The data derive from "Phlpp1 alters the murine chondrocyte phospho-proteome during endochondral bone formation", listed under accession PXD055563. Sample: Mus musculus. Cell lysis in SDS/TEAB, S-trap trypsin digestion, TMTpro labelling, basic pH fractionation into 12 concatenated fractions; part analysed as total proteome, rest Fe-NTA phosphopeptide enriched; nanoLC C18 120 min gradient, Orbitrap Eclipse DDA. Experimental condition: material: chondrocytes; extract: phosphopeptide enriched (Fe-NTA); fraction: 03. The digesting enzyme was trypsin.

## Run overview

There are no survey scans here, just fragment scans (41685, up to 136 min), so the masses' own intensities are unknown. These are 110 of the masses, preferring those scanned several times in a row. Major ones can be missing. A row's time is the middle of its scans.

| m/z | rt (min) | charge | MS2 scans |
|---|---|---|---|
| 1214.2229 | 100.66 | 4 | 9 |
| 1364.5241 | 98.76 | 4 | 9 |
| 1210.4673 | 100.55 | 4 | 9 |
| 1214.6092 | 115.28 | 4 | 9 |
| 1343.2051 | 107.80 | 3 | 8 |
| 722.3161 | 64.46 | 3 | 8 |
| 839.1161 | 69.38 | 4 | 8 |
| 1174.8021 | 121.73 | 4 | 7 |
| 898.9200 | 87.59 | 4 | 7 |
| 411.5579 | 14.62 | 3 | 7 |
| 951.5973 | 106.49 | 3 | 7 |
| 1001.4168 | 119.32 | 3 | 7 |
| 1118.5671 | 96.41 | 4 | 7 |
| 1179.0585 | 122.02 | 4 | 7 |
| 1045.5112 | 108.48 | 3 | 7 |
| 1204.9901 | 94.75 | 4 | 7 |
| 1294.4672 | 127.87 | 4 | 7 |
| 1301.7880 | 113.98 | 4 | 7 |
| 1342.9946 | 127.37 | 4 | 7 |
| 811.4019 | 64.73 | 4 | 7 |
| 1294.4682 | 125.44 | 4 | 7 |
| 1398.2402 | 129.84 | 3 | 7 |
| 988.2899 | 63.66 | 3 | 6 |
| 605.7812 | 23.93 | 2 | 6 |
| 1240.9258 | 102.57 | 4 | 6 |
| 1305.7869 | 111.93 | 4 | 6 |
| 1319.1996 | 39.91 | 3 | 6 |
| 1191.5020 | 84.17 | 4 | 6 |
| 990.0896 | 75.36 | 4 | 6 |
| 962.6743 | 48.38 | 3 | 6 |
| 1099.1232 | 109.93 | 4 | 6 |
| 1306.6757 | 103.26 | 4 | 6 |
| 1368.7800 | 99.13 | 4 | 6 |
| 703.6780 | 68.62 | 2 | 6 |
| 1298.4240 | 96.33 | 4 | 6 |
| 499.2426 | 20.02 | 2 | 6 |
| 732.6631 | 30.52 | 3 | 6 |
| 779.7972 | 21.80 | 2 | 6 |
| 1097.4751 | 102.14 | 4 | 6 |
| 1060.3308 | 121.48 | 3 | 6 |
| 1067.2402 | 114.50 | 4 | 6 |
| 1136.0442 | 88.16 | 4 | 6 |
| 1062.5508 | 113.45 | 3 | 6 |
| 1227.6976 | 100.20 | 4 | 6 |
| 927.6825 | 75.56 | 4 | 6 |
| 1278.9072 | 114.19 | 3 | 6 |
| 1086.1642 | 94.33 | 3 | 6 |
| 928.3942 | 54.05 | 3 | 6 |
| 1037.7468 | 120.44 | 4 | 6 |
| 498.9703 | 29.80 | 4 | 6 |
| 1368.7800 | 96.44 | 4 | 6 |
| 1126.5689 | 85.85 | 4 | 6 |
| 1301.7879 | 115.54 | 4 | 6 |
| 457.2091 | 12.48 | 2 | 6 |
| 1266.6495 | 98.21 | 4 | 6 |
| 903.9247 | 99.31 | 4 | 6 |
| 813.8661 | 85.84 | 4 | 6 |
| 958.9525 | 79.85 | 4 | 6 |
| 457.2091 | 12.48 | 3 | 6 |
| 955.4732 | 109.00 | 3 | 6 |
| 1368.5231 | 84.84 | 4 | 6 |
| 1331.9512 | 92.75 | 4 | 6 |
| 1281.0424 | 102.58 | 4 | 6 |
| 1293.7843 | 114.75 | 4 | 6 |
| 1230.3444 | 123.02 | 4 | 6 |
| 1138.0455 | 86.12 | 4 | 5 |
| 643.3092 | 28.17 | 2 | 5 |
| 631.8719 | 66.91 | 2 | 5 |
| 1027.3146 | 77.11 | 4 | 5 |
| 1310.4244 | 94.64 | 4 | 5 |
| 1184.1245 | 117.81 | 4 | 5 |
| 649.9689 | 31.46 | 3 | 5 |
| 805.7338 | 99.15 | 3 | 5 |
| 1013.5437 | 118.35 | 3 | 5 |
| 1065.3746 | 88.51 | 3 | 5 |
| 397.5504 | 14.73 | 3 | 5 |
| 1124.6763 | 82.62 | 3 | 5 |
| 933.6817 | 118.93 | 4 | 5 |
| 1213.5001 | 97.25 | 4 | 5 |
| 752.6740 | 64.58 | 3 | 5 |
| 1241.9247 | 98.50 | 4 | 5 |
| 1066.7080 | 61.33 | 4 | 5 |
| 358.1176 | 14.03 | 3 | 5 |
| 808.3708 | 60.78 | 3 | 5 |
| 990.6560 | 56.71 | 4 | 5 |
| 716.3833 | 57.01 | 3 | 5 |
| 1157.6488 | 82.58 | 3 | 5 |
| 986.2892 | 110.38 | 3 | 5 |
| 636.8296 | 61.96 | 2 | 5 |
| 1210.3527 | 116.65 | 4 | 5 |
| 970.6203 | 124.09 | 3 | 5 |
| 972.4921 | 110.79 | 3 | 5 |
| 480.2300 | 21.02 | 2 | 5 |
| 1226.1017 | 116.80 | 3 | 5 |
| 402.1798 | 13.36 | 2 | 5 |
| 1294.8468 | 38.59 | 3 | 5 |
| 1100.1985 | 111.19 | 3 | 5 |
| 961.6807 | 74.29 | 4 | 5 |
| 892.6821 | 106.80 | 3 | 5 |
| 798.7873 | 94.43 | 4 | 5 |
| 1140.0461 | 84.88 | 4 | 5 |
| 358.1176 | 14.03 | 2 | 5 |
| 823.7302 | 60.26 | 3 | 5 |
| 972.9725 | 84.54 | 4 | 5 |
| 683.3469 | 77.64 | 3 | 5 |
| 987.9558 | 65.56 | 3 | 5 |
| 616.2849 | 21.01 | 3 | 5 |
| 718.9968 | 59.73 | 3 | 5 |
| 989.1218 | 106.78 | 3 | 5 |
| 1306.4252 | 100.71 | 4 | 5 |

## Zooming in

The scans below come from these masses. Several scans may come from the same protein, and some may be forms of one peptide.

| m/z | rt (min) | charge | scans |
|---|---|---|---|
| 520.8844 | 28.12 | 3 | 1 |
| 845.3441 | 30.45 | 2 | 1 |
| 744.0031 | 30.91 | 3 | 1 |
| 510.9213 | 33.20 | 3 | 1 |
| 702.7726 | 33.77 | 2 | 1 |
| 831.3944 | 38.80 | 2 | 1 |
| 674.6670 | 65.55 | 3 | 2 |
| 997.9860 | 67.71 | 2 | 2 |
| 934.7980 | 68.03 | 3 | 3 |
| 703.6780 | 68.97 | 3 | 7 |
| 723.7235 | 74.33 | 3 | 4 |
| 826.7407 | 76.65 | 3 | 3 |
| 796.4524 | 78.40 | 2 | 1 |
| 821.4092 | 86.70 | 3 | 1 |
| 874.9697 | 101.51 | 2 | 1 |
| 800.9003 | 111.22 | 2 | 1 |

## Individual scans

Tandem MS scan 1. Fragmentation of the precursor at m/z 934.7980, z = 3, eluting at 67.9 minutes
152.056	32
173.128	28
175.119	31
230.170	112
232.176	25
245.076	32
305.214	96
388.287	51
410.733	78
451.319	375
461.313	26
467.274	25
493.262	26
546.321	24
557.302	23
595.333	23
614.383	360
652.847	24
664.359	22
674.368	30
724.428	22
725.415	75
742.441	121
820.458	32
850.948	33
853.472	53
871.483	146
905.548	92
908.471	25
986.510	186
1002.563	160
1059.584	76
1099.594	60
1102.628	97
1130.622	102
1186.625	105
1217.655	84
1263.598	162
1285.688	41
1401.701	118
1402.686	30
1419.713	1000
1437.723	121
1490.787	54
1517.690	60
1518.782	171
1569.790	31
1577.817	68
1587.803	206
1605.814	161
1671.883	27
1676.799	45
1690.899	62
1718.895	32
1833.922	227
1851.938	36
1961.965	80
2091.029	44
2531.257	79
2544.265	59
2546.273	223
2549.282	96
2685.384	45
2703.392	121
Fragment assignments:
int(DE): 245.076
cleaved tag: 305.214
b5^2+: 410.733
y1: 451.319
b1: 461.313
b6^2+: 467.274
y2: 614.383
b11-98^2+: 652.847
y3-18: 724.428
y3-17: 725.415
y3: 742.441
b5: 820.458
y4-18: 853.472
y4: 871.483
y5: 986.510
b7-98: 1002.563
b8-98: 1059.584
y6: 1099.594
b9-98: 1130.622
y7: 1186.625
b10-98: 1217.655
y8: 1285.688
b12-98: 1419.713
b12: 1517.690
b13-98: 1518.782
b14-98: 1605.814
b15-98: 1718.895
b16-98: 1833.922
b18-98: 2091.029
Rank 1: (tmtpro)-RTGSNIS(ph)GASSDVSLDEQYK(tmtpro) - 80% / (tmtpro)-RTGSNISGAS(ph)SDVSLDEQYK(tmtpro) - 15%
The doubt is over which residue is modified.
Source protein: Oxysterol-binding protein 1 (Osbp, Q3B7Z2)

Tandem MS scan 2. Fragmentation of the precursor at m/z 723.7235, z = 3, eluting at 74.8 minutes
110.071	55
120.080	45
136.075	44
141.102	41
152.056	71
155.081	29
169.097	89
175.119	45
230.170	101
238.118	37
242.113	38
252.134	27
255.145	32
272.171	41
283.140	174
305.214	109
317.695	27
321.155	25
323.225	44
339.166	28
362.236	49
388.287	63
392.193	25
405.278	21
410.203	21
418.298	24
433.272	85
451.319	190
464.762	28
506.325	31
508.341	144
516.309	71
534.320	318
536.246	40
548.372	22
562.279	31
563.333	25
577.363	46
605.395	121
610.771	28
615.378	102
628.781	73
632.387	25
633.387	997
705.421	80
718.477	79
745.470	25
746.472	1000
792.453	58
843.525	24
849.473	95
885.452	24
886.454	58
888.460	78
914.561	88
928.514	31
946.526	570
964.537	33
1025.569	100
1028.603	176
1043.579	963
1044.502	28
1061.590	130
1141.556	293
Fragment assignments:
int(PA-28): 141.102
int(PG): 155.081
int(PA): 169.097
int(PGS): 242.113
int(PPG): 252.134
int(PAN): 283.140
cleaved tag: 305.214
y4-98^2+: 317.695
int(PPGS): 339.166
b1: 362.236
a2: 405.278
int(PPGSA): 410.203
b2: 433.272
y1: 451.319
a3: 506.325
y2: 508.341
b3-18: 516.309
b3: 534.320
y9-18^2+: 562.279
y3-98: 577.363
a4: 605.395
b4-18: 615.378
b4: 633.387
y5-98: 705.421
a5: 718.477
b5: 746.472
y6-98: 792.453
b6: 843.525
y7-98: 849.473
b7: 914.561
y8-98: 946.526
b8: 1028.603
y9-98: 1043.579
y8: 1044.502
y9: 1141.556
Rank 1: (tmtpro)-GATVLPANPPGSAGS(ph)GK(tmtpro) - 98%
Source protein: Oxysterol-binding protein 1 (Osbp, Q3B7Z2)

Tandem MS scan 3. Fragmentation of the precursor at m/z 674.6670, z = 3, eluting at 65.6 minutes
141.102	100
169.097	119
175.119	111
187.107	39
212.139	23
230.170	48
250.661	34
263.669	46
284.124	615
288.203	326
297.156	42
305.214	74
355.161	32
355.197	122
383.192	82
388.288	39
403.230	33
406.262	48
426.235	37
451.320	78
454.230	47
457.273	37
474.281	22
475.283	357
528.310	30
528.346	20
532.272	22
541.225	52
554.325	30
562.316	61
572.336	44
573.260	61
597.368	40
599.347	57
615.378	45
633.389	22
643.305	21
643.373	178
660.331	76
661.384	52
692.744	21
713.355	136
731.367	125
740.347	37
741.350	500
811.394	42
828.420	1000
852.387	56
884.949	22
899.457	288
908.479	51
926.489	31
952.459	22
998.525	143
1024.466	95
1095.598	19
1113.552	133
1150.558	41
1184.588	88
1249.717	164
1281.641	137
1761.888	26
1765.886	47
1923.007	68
Fragment assignments:
int(PA-28): 141.102
int(PA): 169.097
y1: 175.119
int(PAD): 284.124
y2: 288.203
int(PAQ): 297.156
cleaved tag: 305.214
int(APAD): 355.161
int(PADV): 383.192
y3: 403.230
b1: 406.262
int(PADVA): 454.230
b2-98: 475.283
y4: 532.272
int(PAQED): 541.225
b3-98: 572.336
b2: 573.260
y5-17: 643.305
b4-98: 643.373
y5: 660.331
y6-18: 713.355
y6: 731.367
b4: 741.350
y7-17: 811.394
y7: 828.420
y8: 899.457
b7-98: 926.489
y9: 998.525
b7: 1024.466
y10: 1113.552
y11: 1184.588
y12: 1281.641
Rank 1: (tmtpro)-TS(ph)PAPADVAPAQEDLR - 99%
Source protein: Ras GTPase-activating protein-binding protein 1 (G3bp1, P97855)

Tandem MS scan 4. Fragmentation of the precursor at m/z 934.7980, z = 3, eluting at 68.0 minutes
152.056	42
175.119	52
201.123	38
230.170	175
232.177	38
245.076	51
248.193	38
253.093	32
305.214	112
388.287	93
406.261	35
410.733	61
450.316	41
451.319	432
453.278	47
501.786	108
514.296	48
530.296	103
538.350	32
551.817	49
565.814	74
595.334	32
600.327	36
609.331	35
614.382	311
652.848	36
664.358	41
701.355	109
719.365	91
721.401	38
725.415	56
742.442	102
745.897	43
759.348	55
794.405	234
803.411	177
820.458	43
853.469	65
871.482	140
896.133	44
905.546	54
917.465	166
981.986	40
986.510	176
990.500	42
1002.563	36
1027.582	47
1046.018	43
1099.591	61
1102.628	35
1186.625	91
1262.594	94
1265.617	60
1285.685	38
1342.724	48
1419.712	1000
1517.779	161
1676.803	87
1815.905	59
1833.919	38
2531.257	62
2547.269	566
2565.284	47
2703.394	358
Fragment assignments:
int(SL): 201.123
int(DE): 245.076
cleaved tag: 305.214
b5^2+: 410.733
y1: 451.319
b7-98^2+: 501.786
b8-98^2+: 530.296
b9-98^2+: 565.814
b10-98^2+: 609.331
y2: 614.382
b11-98^2+: 652.848
y3-17: 725.415
y3: 742.442
b12^2+: 759.348
b14-98^2+: 803.411
b5: 820.458
y4-18: 853.469
y4: 871.482
b16-98^2+: 917.465
b17-98^2+: 981.986
y5: 986.510
b7-98: 1002.563
b18-98^2+: 1046.018
y6: 1099.591
y7: 1186.625
y8: 1285.685
b12-98: 1419.712
b16-98: 1833.919
Rank 1: (tmtpro)-RTGSNIS(ph)GASSDVSLDEQYK(tmtpro) - 98%
Source protein: Oxysterol-binding protein 1 (Osbp, Q3B7Z2)

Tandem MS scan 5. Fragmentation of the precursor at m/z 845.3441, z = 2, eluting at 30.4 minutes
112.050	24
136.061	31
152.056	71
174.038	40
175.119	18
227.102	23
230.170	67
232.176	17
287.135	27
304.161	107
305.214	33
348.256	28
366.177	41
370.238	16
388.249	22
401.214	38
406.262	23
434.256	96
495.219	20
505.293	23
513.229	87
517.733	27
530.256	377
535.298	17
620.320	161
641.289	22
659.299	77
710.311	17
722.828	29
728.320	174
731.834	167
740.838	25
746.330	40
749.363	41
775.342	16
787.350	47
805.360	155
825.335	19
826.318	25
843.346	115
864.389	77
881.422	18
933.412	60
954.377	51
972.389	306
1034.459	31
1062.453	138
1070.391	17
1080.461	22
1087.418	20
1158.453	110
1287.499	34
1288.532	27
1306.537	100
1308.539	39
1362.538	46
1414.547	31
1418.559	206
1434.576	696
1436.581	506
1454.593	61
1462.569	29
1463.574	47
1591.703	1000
Fragment assignments:
y2-17: 287.135
y2: 304.161
cleaved tag: 305.214
a1: 406.262
b1: 434.256
b2: 505.293
y4-17: 513.229
y4: 530.256
b3: 620.320
y5-18: 641.289
y5: 659.299
b10-98^2+: 722.828
y6-98: 728.320
b4: 749.363
y7-98: 843.346
b5: 864.389
b6-98: 933.412
y8-98: 972.389
b7-98: 1062.453
y9-98: 1087.418
y10-98: 1158.453
Rank 1: (tmtpro)-EADEDS(ph)EPERE - 99%
Source protein: Ubiquitin carboxyl-terminal hydrolase 39 (Usp39, Q3TIX9)

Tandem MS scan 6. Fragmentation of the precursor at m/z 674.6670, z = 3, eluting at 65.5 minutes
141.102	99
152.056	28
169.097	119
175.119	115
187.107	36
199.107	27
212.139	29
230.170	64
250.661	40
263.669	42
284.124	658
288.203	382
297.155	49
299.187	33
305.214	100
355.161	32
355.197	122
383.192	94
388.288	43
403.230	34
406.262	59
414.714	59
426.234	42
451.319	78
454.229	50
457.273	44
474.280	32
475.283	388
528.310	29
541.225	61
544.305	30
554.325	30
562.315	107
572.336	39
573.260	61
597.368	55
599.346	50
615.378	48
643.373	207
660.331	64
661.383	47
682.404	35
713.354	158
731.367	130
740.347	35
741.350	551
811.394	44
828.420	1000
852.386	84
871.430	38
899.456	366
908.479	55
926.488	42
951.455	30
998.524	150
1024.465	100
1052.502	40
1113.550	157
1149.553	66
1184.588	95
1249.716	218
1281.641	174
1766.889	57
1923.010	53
The same precursor as scan 3 and at about the same time. Shared peaks include scan 3's y5, y6, y7, y8, y9, y10, y11 and y12.
Fragment assignments:
int(PA-28): 141.102
int(PA): 169.097
y1: 175.119
int(PAD): 284.124
y2: 288.203
int(PAQ): 297.155
cleaved tag: 305.214
int(APAD): 355.161
int(PADV): 383.192
y3: 403.230
b1: 406.262
y7^2+: 414.714
int(PADVA): 454.229
b2-98: 475.283
int(PAQED): 541.225
b3-98: 572.336
b2: 573.260
b4-98: 643.373
y5: 660.331
y6-18: 713.354
y6: 731.367
b4: 741.350
y7-17: 811.394
y7: 828.420
y8: 899.456
b7-98: 926.488
y9: 998.524
b7: 1024.465
y10: 1113.550
y11: 1184.588
y12: 1281.641
Rank 1: (tmtpro)-TS(ph)PAPADVAPAQEDLR - 99%
Source protein: Ras GTPase-activating protein-binding protein 1 (G3bp1, P97855)

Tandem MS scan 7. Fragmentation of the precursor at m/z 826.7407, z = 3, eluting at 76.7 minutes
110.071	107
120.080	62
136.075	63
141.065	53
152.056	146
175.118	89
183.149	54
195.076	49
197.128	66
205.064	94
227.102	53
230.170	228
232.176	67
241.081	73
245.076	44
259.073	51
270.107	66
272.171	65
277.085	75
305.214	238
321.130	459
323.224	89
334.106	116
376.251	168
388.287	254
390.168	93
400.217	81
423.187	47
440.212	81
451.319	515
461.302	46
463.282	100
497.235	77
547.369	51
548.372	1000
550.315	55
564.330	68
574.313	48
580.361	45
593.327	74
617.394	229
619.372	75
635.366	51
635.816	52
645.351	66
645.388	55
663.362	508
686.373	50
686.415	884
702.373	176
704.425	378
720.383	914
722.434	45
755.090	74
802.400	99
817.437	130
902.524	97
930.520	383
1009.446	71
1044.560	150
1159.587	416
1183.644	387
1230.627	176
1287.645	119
Fragment assignments:
int(GM(ox)): 205.064
int(M(ox)E-18): 259.073
int(M(ox)E): 277.085
cleaved tag: 305.214
int(GM(ox)E): 334.106
b1: 376.251
int(M(ox)EL): 390.168
int(PLND): 440.212
y1: 451.319
b2: 463.282
y2: 548.372
a3: 564.330
b3-18: 574.313
y3-98: 617.394
a4: 635.366
b4-18: 645.351
b4: 663.362
b5-18: 702.373
y4-98: 704.425
b5: 720.383
y4: 802.400
b6: 817.437
a7: 902.524
b7: 930.520
b8: 1044.560
b9: 1159.587
b10: 1230.627
b11: 1287.645
Rank 1: (tmtpro)-ASEAGPLNDAGM(ox)ELSS(ph)PK(tmtpro) - 95%
Source protein: Golgb1 protein (Golgb1, B2RWW2)

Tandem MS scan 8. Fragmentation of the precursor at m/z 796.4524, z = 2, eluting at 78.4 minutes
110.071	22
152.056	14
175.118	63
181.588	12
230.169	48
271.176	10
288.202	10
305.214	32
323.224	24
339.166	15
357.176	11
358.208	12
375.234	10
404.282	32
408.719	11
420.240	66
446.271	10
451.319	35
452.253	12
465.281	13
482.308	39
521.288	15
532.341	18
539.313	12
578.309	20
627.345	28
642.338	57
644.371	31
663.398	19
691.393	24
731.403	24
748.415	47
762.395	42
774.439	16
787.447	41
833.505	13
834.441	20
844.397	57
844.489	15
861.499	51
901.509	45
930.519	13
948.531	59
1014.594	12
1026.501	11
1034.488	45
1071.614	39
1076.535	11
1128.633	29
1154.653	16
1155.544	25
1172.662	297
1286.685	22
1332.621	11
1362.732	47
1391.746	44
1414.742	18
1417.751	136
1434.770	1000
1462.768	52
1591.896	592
Fragment assignments:
y1: 175.118
y2-17: 271.176
y2: 288.202
cleaved tag: 305.214
int(SPTA): 357.176
y3-17: 358.208
y3: 375.234
b1: 420.240
y4: 446.271
b2: 521.288
b3: 578.309
y6-17: 627.345
y6: 644.371
a4: 663.398
b4: 691.393
y7: 731.403
b5: 748.415
prec-18^2+: 787.447
a6: 833.505
y8: 844.489
b6: 861.499
y9: 901.509
b7-18: 930.519
b7: 948.531
y10: 1014.594
y11: 1071.614
y12-18: 1154.653
y12: 1172.662
b11-18: 1286.685
prec: 1591.896
Rank 1: (tmtpro)-DTGLGLSPTASLR - 99%
Source protein: Alpha-2-macroglobulin (A2M, Q7SIH1, Bos taurus), a common contaminant

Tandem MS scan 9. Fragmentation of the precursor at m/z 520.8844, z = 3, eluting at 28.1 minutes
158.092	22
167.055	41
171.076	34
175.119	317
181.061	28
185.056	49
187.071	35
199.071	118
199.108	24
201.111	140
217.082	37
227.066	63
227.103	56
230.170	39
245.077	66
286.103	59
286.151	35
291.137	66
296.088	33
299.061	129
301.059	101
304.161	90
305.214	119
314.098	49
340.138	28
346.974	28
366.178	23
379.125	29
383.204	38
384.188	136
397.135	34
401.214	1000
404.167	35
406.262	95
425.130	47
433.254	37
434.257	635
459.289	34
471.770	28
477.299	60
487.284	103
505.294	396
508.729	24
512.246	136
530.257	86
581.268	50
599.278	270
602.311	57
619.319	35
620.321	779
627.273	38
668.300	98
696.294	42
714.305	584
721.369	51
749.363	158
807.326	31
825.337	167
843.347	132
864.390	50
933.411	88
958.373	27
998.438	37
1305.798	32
Compared with scan 5, this peptide measures about 129.04 Da lighter. Shared peaks include that scan's b1, b2, b3, b4 and b5. Shifted by that mass: that scan's y2 to 175.119 (y1 here), y4 to 401.214 (y3 here), y5 to 530.257 (y4 here).
Fragment assignments:
y1-17: 158.092
y1: 175.119
int(AD): 187.071
int(EP-28): 199.108
y3^2+: 201.111
int(DE-28): 217.082
int(DE-18): 227.066
int(EP): 227.103
int(DE): 245.077
y2-18: 286.151
y2: 304.161
cleaved tag: 305.214
y3-18: 383.204
y3-17: 384.188
y3: 401.214
a1: 406.262
b1: 434.257
a2: 477.299
b2-18: 487.284
b2: 505.294
y4-18: 512.246
y4: 530.257
y5-98: 599.278
b3-18: 602.311
b3: 620.321
y6-98: 714.305
a4: 721.369
b4: 749.363
y7-98: 843.347
b5: 864.390
b6-98: 933.411
y8-98: 958.373
Rank 1: (tmtpro)-EADEDS(ph)EPER - 99%
Source protein: Ubiquitin carboxyl-terminal hydrolase 39 (Usp39, Q3TIX9)

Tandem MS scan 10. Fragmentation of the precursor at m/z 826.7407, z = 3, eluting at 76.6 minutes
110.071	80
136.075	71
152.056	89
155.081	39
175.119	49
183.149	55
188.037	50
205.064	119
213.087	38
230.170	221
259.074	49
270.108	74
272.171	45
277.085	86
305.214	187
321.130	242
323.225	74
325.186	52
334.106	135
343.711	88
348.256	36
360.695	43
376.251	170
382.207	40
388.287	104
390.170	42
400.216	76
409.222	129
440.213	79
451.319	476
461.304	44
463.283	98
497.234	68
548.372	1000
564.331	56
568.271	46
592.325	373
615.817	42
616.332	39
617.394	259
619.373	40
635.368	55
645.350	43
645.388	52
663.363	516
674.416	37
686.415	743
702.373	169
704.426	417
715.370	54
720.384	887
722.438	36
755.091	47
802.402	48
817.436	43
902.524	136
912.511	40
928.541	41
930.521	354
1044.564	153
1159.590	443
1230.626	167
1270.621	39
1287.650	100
Same precursor as scan 7 and at about the same time. Recurring here: scan 7's b7, b8, b9, b10, b11, y1, y2 and y4.
Fragment assignments:
int(GP): 155.081
int(GM(ox)): 205.064
int(M(ox)E-18): 259.074
int(M(ox)E): 277.085
cleaved tag: 305.214
int(PLN): 325.186
int(GM(ox)E): 334.106
a1: 348.256
b1: 376.251
int(GPLN): 382.207
int(M(ox)EL): 390.170
int(PLND): 440.213
y1: 451.319
b2: 463.283
y2: 548.372
a3: 564.331
int(PLNDAG): 568.271
b3: 592.325
y3-98: 617.394
a4: 635.368
b4-18: 645.350
b4: 663.363
b5-18: 702.373
y4-98: 704.426
y3: 715.370
b5: 720.384
y4: 802.402
b6: 817.436
a7: 902.524
b7-18: 912.511
b7: 930.521
b8: 1044.564
b9: 1159.590
b10: 1230.626
b11-17: 1270.621
b11: 1287.650
Rank 1: (tmtpro)-ASEAGPLNDAGM(ox)ELSS(ph)PK(tmtpro) - 99%
Source protein: Golgb1 protein (Golgb1, B2RWW2)

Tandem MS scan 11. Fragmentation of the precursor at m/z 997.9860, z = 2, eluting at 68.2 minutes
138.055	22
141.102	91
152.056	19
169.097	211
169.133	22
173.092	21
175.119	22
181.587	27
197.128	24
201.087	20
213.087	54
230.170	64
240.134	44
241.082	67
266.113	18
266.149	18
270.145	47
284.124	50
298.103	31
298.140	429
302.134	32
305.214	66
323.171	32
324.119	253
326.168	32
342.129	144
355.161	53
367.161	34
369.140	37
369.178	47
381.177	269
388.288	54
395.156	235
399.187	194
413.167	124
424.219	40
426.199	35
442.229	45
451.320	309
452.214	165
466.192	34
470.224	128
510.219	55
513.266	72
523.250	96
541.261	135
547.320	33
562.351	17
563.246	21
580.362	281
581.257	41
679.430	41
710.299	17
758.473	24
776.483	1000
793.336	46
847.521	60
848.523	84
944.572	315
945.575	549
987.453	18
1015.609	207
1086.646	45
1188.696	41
Fragment assignments:
int(AP-28): 141.102
int(AP): 169.097
int(PV-28): 169.133
int(TA): 173.092
int(PV): 197.128
int(AE): 201.087
int(APA): 240.134
b2-98: 241.082
int(PAP): 266.149
int(TAP): 270.145
int(ETA-18): 284.124
int(PAE): 298.140
int(ETA): 302.134
cleaved tag: 305.214
int(PVE): 326.168
b3-98: 342.129
int(APAE): 369.178
int(ETAP): 399.187
b4-98: 413.167
y1: 451.320
int(PAETA): 470.224
b5-98: 510.219
int(PAETAA): 541.261
y2-18: 562.351
y2: 580.362
b6-98: 581.257
y3: 679.430
b7-98: 710.299
y4-18: 758.473
y4: 776.483
y5: 847.521
y6: 944.572
y7: 1015.609
y8: 1086.646
Rank 1: (ac)-S(ph)ETAPAETAAPAPVEK(tmtpro) - 50% / (ac)-SET(ph)APAETAAPAPVEK(tmtpro) - 45%
The doubt is over which residue is modified.
Source protein: Histone H1.5 (H1-5, P43276)

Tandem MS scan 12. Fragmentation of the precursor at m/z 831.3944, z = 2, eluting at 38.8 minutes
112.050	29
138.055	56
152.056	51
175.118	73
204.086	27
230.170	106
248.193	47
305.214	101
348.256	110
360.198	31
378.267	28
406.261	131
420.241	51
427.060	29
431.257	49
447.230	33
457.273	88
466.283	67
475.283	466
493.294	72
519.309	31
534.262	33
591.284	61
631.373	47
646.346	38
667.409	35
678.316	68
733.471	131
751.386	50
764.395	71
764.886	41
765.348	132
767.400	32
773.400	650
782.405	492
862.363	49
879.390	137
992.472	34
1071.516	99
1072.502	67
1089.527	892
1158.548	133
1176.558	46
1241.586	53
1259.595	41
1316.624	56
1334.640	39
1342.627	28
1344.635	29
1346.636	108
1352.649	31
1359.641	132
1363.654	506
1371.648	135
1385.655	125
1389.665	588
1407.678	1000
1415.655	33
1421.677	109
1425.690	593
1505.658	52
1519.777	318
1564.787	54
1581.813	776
Fragment assignments:
y1: 175.118
cleaved tag: 305.214
y3: 360.198
a1: 378.267
b1: 406.261
y4: 447.230
b2-98: 475.283
y5: 534.262
y6: 591.284
y7: 678.316
y8: 765.348
prec-98^2+: 782.405
y9-17: 862.363
y9: 879.390
y10: 992.472
y11-17: 1072.502
y11: 1089.527
y12-98: 1158.548
Rank 1: (tmtpro)-TS(ph)PLNSSGSSQGR - 99%
Source protein: Poly(A) polymerase alpha (Papola, Q61183)

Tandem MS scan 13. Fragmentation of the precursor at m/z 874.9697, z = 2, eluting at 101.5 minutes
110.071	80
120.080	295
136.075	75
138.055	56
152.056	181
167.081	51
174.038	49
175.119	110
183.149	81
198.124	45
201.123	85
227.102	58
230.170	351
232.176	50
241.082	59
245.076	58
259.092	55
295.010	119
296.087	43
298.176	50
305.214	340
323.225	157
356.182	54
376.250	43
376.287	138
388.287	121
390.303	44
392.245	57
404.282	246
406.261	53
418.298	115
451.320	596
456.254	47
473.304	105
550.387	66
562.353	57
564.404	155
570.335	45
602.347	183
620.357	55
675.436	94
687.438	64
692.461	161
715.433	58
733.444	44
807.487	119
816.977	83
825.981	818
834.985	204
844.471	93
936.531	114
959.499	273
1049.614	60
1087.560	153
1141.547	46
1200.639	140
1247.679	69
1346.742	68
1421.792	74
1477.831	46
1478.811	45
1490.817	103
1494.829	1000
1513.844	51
Fragment assignments:
int(ED): 245.076
cleaved tag: 305.214
a1: 376.287
b1: 404.282
y1: 451.320
b2-98: 473.304
y2: 564.404
b3-98: 602.347
y3-17: 675.436
y3: 692.461
b4-98: 715.433
y4: 807.487
prec-98^2+: 825.981
b5-98: 844.471
y5: 936.531
b6-98: 959.499
y6: 1049.614
b7-98: 1087.560
b8-98: 1200.639
y8-98: 1247.679
Rank 1: (tmtpro)-VS(ph)EIEDQLK(tmtpro) - 99%
Source protein: Golgb1 protein (Golgb1, B2RWW2)

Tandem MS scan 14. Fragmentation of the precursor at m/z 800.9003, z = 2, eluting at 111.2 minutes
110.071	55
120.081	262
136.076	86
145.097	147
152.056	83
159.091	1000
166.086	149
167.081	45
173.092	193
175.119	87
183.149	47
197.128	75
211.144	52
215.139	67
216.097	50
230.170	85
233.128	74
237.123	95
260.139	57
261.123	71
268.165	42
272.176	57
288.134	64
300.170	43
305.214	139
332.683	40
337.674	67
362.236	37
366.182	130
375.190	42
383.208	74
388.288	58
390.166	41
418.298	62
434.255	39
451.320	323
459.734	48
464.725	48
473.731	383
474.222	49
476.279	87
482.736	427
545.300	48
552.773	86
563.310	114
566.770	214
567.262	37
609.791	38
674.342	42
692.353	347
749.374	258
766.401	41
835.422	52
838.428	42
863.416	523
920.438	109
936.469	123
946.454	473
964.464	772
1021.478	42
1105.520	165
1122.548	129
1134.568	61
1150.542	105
Fragment assignments:
imm(F): 120.081
int(TA-28): 145.097
imm(W): 159.091
y1: 166.086
int(TA): 173.092
int(LT-18): 197.128
int(LT): 215.139
int(NT): 216.097
y2: 237.123
int(TW-28): 260.139
int(WL-28): 272.176
int(TW): 288.134
int(WL): 300.170
cleaved tag: 305.214
b1: 362.236
b2: 476.279
b3-18: 545.300
b3: 563.310
b4-18: 674.342
b4: 692.353
b5: 749.374
a6: 835.422
b6: 863.416
a7: 936.469
b7-18: 946.454
b7: 964.464
a8: 1122.548
b8: 1150.542
Rank 1: (tmtpro)-GNSEGNTWLTAF - 99%
Source protein: Alpha-2-macroglobulin (A2M, Q7SIH1, Bos taurus), a common contaminant

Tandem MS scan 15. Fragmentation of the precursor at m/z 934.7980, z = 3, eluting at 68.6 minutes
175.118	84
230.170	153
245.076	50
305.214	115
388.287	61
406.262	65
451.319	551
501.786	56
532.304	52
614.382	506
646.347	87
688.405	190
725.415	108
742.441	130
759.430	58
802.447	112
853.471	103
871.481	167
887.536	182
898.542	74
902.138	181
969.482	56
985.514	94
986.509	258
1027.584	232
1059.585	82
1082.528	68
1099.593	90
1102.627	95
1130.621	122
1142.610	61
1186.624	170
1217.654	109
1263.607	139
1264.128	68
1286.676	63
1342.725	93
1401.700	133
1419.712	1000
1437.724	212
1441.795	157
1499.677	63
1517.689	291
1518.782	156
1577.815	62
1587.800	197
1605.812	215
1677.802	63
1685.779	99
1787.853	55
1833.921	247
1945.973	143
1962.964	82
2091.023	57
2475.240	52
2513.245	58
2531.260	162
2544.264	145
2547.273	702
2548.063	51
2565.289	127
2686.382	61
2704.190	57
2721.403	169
Same precursor as scan 4. A modification may sit on another residue here, which would move the fragments between the two sites. Shared peaks include scan 4's y1, y2, y3, y4, y5, y6 and y7.
Fragment assignments:
int(DE): 245.076
cleaved tag: 305.214
y1: 451.319
b7-98^2+: 501.786
y2: 614.382
b4-98: 688.405
y3-17: 725.415
y3: 742.441
b5-98: 802.447
y4-18: 853.471
y4: 871.481
prec-98^3+: 902.138
y5-17: 969.482
y5: 986.509
b8-98: 1059.585
b7-18: 1082.528
y6: 1099.593
b9-98: 1130.621
y7: 1186.624
b10-98: 1217.654
prec^2+: 1401.700
b12-98: 1419.712
b12-18: 1499.677
b12: 1517.689
b13-98: 1518.782
b14-98: 1605.812
b14-18: 1685.779
b16-98: 1833.921
b17-98: 1962.964
b18-98: 2091.023
Rank 1: (tmtpro)-RTGS(ph)NISGASSDVSLDEQYK(tmtpro) - 55% / (tmtpro)-RTGSNIS(ph)GASSDVSLDEQYK(tmtpro) - 30% / (tmtpro)-RT(ph)GSNISGASSDVSLDEQYK(tmtpro) - 15%
The doubt is over which residue is modified.
Source protein: Oxysterol-binding protein 1 (Osbp, Q3B7Z2)

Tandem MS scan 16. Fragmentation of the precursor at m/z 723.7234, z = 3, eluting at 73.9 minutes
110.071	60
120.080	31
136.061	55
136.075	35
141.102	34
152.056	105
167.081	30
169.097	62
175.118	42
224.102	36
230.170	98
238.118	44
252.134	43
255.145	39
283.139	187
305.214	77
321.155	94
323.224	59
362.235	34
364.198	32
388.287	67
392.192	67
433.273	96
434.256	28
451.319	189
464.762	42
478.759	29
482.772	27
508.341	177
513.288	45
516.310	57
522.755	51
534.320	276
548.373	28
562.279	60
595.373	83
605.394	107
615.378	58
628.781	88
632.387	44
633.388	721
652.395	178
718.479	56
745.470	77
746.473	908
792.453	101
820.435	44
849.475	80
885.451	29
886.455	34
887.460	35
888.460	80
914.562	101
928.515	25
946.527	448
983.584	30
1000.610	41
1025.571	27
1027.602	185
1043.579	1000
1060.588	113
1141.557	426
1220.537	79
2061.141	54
Same precursor as scan 2. A modification may sit on another residue here, which would move the fragments between the two sites. Recurring here: scan 2's b2, b3, b4, b5, b7, y1, y2 and y9.
Fragment assignments:
int(PA-28): 141.102
int(PA): 169.097
int(PPG): 252.134
int(PAN): 283.139
cleaved tag: 305.214
b1: 362.235
b2: 433.273
y1: 451.319
y2: 508.341
b3-18: 516.310
y8^2+: 522.755
b3: 534.320
y9-18^2+: 562.279
y3: 595.373
a4: 605.394
b4-18: 615.378
b4: 633.388
y4: 652.395
a5: 718.479
b5: 746.473
y6-98: 792.453
y7-98: 849.475
b7: 914.562
y8-98: 946.527
y9-98: 1043.579
y9: 1141.557
Rank 1: (tmtpro)-GATVLPANPPGS(ph)AGSGK(tmtpro) - 99%
Source protein: Oxysterol-binding protein 1 (Osbp, Q3B7Z2)

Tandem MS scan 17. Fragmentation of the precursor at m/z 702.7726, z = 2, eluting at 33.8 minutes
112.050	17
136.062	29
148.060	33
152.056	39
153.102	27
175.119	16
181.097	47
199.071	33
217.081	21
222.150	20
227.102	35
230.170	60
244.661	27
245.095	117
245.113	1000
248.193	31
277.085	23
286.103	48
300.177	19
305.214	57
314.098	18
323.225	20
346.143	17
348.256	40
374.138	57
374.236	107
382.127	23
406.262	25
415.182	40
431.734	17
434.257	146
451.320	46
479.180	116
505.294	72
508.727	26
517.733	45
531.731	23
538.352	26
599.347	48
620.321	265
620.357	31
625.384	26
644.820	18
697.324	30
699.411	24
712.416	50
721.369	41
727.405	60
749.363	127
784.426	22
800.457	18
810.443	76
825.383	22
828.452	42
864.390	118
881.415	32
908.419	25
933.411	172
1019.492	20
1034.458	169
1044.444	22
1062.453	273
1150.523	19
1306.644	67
Relative to scan 9, the neutral mass is about 156.10 Da lighter. The peaks in common include scan 9's b1, b2, b3, b4 and b5. Shifted by that mass: scan 9's y2 to 148.060 (y1 here), y3 to 245.113 (y2 here).
Fragment assignments:
y1: 148.060
y2-18: 227.102
y2: 245.113
cleaved tag: 305.214
a1: 406.262
b1: 434.257
b2: 505.294
b3: 620.321
a4: 721.369
b4: 749.363
b5: 864.390
b6-98: 933.411
b7-98: 1062.453
Rank 1: (tmtpro)-EADEDS(ph)EPE - 99%
Source protein: Ubiquitin carboxyl-terminal hydrolase 39 (Usp39, Q3TIX9)

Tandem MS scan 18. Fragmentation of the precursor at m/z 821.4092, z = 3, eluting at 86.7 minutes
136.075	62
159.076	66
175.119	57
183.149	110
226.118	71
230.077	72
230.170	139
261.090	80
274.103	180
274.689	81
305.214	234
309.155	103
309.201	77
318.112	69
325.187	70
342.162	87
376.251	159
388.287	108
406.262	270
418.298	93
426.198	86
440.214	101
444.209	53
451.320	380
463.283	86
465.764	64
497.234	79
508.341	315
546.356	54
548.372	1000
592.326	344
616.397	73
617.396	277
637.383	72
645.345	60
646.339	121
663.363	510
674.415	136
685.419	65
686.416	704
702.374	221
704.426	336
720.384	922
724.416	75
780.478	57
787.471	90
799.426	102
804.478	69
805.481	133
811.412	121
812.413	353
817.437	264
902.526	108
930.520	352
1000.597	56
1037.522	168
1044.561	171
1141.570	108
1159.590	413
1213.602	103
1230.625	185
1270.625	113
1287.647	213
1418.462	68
Against scan 7, the neutral mass is about 15.99 Da lighter. Shared peaks include scan 7's b6, b7, b8, b9, b10, b11, y1 and y2.
Fragment assignments:
int(AGP): 226.118
int(ND): 230.077
int(ME): 261.090
y2^2+: 274.689
cleaved tag: 305.214
y3-98^2+: 309.201
int(GME): 318.112
int(PLN): 325.187
b1: 376.251
int(PLND): 440.214
y1: 451.320
b2: 463.283
y2: 548.372
b3: 592.326
y3-98: 617.396
b4: 663.363
b5-18: 702.374
y4-98: 704.426
b5: 720.384
b6-18: 799.426
b6: 817.437
a7: 902.526
b7: 930.520
b8: 1044.561
b9-18: 1141.570
b9: 1159.590
b10-17: 1213.602
b10: 1230.625
b11-17: 1270.625
b11: 1287.647
Rank 1: (tmtpro)-ASEAGPLNDAGMELSS(ph)PK(tmtpro) - 98%
Source protein: Golgb1 protein (Golgb1, B2RWW2)

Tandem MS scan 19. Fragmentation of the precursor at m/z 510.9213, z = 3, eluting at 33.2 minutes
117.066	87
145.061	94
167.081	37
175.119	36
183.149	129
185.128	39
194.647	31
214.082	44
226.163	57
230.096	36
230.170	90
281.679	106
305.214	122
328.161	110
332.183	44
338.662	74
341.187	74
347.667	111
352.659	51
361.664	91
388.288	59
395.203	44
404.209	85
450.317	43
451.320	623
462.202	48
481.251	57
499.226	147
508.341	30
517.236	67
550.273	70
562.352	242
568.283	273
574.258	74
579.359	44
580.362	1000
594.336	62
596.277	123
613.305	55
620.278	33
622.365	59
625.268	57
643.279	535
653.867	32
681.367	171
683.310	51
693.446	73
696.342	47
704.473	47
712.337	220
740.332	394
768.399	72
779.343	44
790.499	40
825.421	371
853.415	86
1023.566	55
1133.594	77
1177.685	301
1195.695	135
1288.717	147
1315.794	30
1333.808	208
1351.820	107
Fragment assignments:
y1^2+: 226.163
y2-18^2+: 281.679
cleaved tag: 305.214
y1: 451.320
y2-18: 562.352
y2: 580.362
y3: 693.446
y4: 790.499
Rank 1: (ac)-SM(ox)PYGM(ox)PLEK(tmtpro) - 45%
Source protein: Receptor protein-tyrosine kinase (Ret, Q8C8Q7), if the peptide is right

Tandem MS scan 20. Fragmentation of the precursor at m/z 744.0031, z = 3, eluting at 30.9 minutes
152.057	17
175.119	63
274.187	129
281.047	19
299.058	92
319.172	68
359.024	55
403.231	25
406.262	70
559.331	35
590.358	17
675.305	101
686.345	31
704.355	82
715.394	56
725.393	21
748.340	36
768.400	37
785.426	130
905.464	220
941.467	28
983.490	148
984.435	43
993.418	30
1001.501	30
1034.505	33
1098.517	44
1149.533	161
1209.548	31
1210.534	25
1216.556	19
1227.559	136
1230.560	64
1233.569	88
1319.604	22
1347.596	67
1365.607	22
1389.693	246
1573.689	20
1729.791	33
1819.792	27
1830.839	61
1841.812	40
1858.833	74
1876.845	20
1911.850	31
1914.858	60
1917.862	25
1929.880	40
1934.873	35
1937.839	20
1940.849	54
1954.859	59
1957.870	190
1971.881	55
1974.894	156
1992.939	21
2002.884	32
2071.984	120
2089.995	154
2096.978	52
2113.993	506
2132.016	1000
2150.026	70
Fragment assignments:
y1: 175.119
y2: 274.187
y3: 403.231
a1: 406.262
y4: 559.331
b2: 590.358
y6-17: 768.400
y6: 785.426
b5: 905.464
y8-98: 983.490
b6: 1034.505
y9-98: 1098.517
b7: 1149.533
y10-98: 1227.559
b9-98: 1347.596
b11-98: 1573.689
b12-98: 1729.791
b13-98: 1858.833
Rank 1: (tmtpro)-EREADEDS(ph)EPEREVR - 99%
Source protein: Ubiquitin carboxyl-terminal hydrolase 39 (Usp39, Q3TIX9)

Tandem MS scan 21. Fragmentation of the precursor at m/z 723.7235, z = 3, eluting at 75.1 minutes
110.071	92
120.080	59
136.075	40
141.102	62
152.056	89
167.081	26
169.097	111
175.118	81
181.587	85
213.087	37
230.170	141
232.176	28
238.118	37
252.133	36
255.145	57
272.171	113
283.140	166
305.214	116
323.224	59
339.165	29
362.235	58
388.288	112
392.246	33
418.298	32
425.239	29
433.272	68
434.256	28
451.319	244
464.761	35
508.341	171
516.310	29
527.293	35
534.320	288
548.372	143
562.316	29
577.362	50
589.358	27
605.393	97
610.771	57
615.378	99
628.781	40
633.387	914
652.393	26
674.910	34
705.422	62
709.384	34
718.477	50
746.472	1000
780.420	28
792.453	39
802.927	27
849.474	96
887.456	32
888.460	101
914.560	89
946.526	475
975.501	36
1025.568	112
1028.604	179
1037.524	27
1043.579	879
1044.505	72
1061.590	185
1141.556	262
Same precursor as scan 2 and at about the same time. Shared peaks include that scan's b4, b5, b7, b8, y1, y2, y8 and y9.
Fragment assignments:
int(PA-28): 141.102
int(PA): 169.097
int(PPG): 252.133
int(PAN): 283.140
cleaved tag: 305.214
int(PPGS): 339.165
b1: 362.235
y7-98^2+: 425.239
b2: 433.272
y1: 451.319
y2: 508.341
b3-18: 516.310
b3: 534.320
y3-98: 577.362
a4: 605.393
b4-18: 615.378
b4: 633.387
y5-98: 705.422
a5: 718.477
b5: 746.472
y6-98: 792.453
y7-98: 849.474
b7: 914.560
y8-98: 946.526
b8: 1028.604
y9-98: 1043.579
y8: 1044.505
y9: 1141.556
Rank 1: (tmtpro)-GATVLPANPPGSAGS(ph)GK(tmtpro) - 55% / (tmtpro)-GATVLPANPPGS(ph)AGSGK(tmtpro) - 40%
The doubt is over which residue is modified.
Source protein: Oxysterol-binding protein 1 (Osbp, Q3B7Z2)

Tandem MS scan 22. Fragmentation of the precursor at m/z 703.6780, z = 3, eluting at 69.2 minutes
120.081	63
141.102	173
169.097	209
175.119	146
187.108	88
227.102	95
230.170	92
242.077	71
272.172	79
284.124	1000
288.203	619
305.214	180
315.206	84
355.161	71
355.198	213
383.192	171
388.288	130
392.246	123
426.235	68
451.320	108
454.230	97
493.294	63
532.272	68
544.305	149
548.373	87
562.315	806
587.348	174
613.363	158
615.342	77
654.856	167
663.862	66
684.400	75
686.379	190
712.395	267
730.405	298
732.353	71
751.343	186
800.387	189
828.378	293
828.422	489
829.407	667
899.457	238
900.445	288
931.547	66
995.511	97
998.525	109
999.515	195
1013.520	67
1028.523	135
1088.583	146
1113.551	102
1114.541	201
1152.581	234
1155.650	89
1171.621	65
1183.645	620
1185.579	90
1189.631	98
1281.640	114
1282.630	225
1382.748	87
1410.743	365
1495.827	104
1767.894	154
Relative to scan 3, the neutral mass is about 87.03 Da heavier. Shared peaks include scan 3's y1, y2, y4, y7, y8, y9, y10 and y12. Shifted by that mass: scan 3's b1 to 493.294 (b2 here), b4 to 828.378 (b5 here).
Fragment assignments:
y1: 175.119
int(PAD): 284.124
y2: 288.203
cleaved tag: 305.214
int(APAD): 355.161
int(PADV): 383.192
b1: 392.246
int(PADVA): 454.230
b2: 493.294
y4: 532.272
b3-98: 562.315
b5-98: 730.405
a5: 800.387
b5: 828.378
y7: 828.422
y8: 899.457
y9: 998.525
b8-98: 1013.520
y10: 1113.551
y12: 1281.640
Rank 1: (tmtpro)-STS(ph)PAPADVAPAQEDLR - 98%
Source protein: Ras GTPase-activating protein-binding protein 1 (G3bp1, P97855)

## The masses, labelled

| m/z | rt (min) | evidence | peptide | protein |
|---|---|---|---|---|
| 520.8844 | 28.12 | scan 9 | (tmtpro)-EADEDS(ph)EPER | Usp39 |
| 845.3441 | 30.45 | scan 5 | (tmtpro)-EADEDS(ph)EPERE | Usp39 |
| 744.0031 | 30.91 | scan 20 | (tmtpro)-EREADEDS(ph)EPEREVR | Usp39 |
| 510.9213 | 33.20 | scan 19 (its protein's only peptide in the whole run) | (ac)-SM(ox)PYGM(ox)PLEK(tmtpro) (only a guess) | Ret, if the peptide is right (rests on one peptide) |
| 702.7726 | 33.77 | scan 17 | (tmtpro)-EADEDS(ph)EPE | Usp39 |
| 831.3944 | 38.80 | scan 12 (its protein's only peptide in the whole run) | (tmtpro)-TS(ph)PLNSSGSSQGR | Papola (rests on one peptide) |
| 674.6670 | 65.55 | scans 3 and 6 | (tmtpro)-TS(ph)PAPADVAPAQEDLR | G3bp1 |
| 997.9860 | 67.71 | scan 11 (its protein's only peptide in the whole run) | (ac)-S(ph)ETAPAETAAPAPVEK(tmtpro) (site uncertain) | H1-5 (rests on one peptide) |
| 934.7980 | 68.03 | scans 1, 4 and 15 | (tmtpro)-RTGSNIS(ph)GASSDVSLDEQYK(tmtpro) | Osbp |
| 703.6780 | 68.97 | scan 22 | (tmtpro)-STS(ph)PAPADVAPAQEDLR | G3bp1 |
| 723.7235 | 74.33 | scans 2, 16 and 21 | (tmtpro)-GATVLPANPPGS(ph)AGSGK(tmtpro) | Osbp |
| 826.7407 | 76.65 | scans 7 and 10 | (tmtpro)-ASEAGPLNDAGM(ox)ELSS(ph)PK(tmtpro) | Golgb1 |
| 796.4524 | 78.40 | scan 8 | (tmtpro)-DTGLGLSPTASLR | A2M of Bos taurus, a contaminant |
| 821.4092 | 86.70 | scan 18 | (tmtpro)-ASEAGPLNDAGMELSS(ph)PK(tmtpro) | Golgb1 |
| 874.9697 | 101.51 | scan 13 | (tmtpro)-VS(ph)EIEDQLK(tmtpro) | Golgb1 |
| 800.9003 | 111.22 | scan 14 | (tmtpro)-GNSEGNTWLTAF | A2M of Bos taurus, a contaminant |

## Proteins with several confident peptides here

- Scans 1, 2, 4, 15, 16 and 21: 2 peptides of Oxysterol-binding protein 1 (Osbp, Q3B7Z2). These scans cover residues 322-338 and 374-393 of its 805 residues.
- Scans 3, 6 and 22: 2 peptides of Ras GTPase-activating protein-binding protein 1 (G3bp1, P97855). These scans cover residues 229-245 of its 465 residues.
- Scans 5, 9, 17 and 20: 4 peptides of Ubiquitin carboxyl-terminal hydrolase 39 (Usp39, Q3TIX9). These scans cover residues 74-88 of its 564 residues.
- Scans 7, 10, 13 and 18: 2 peptides of Golgb1 protein (Golgb1, B2RWW2). These scans cover residues 649-666 and 2654-2662 of its 3238 residues.
- Scans 8 and 14: 2 peptides of Alpha-2-macroglobulin (A2M, Q7SIH1, Bos taurus), a common contaminant. These scans cover residues 777-789 and 1070-1081 of its 1510 residues.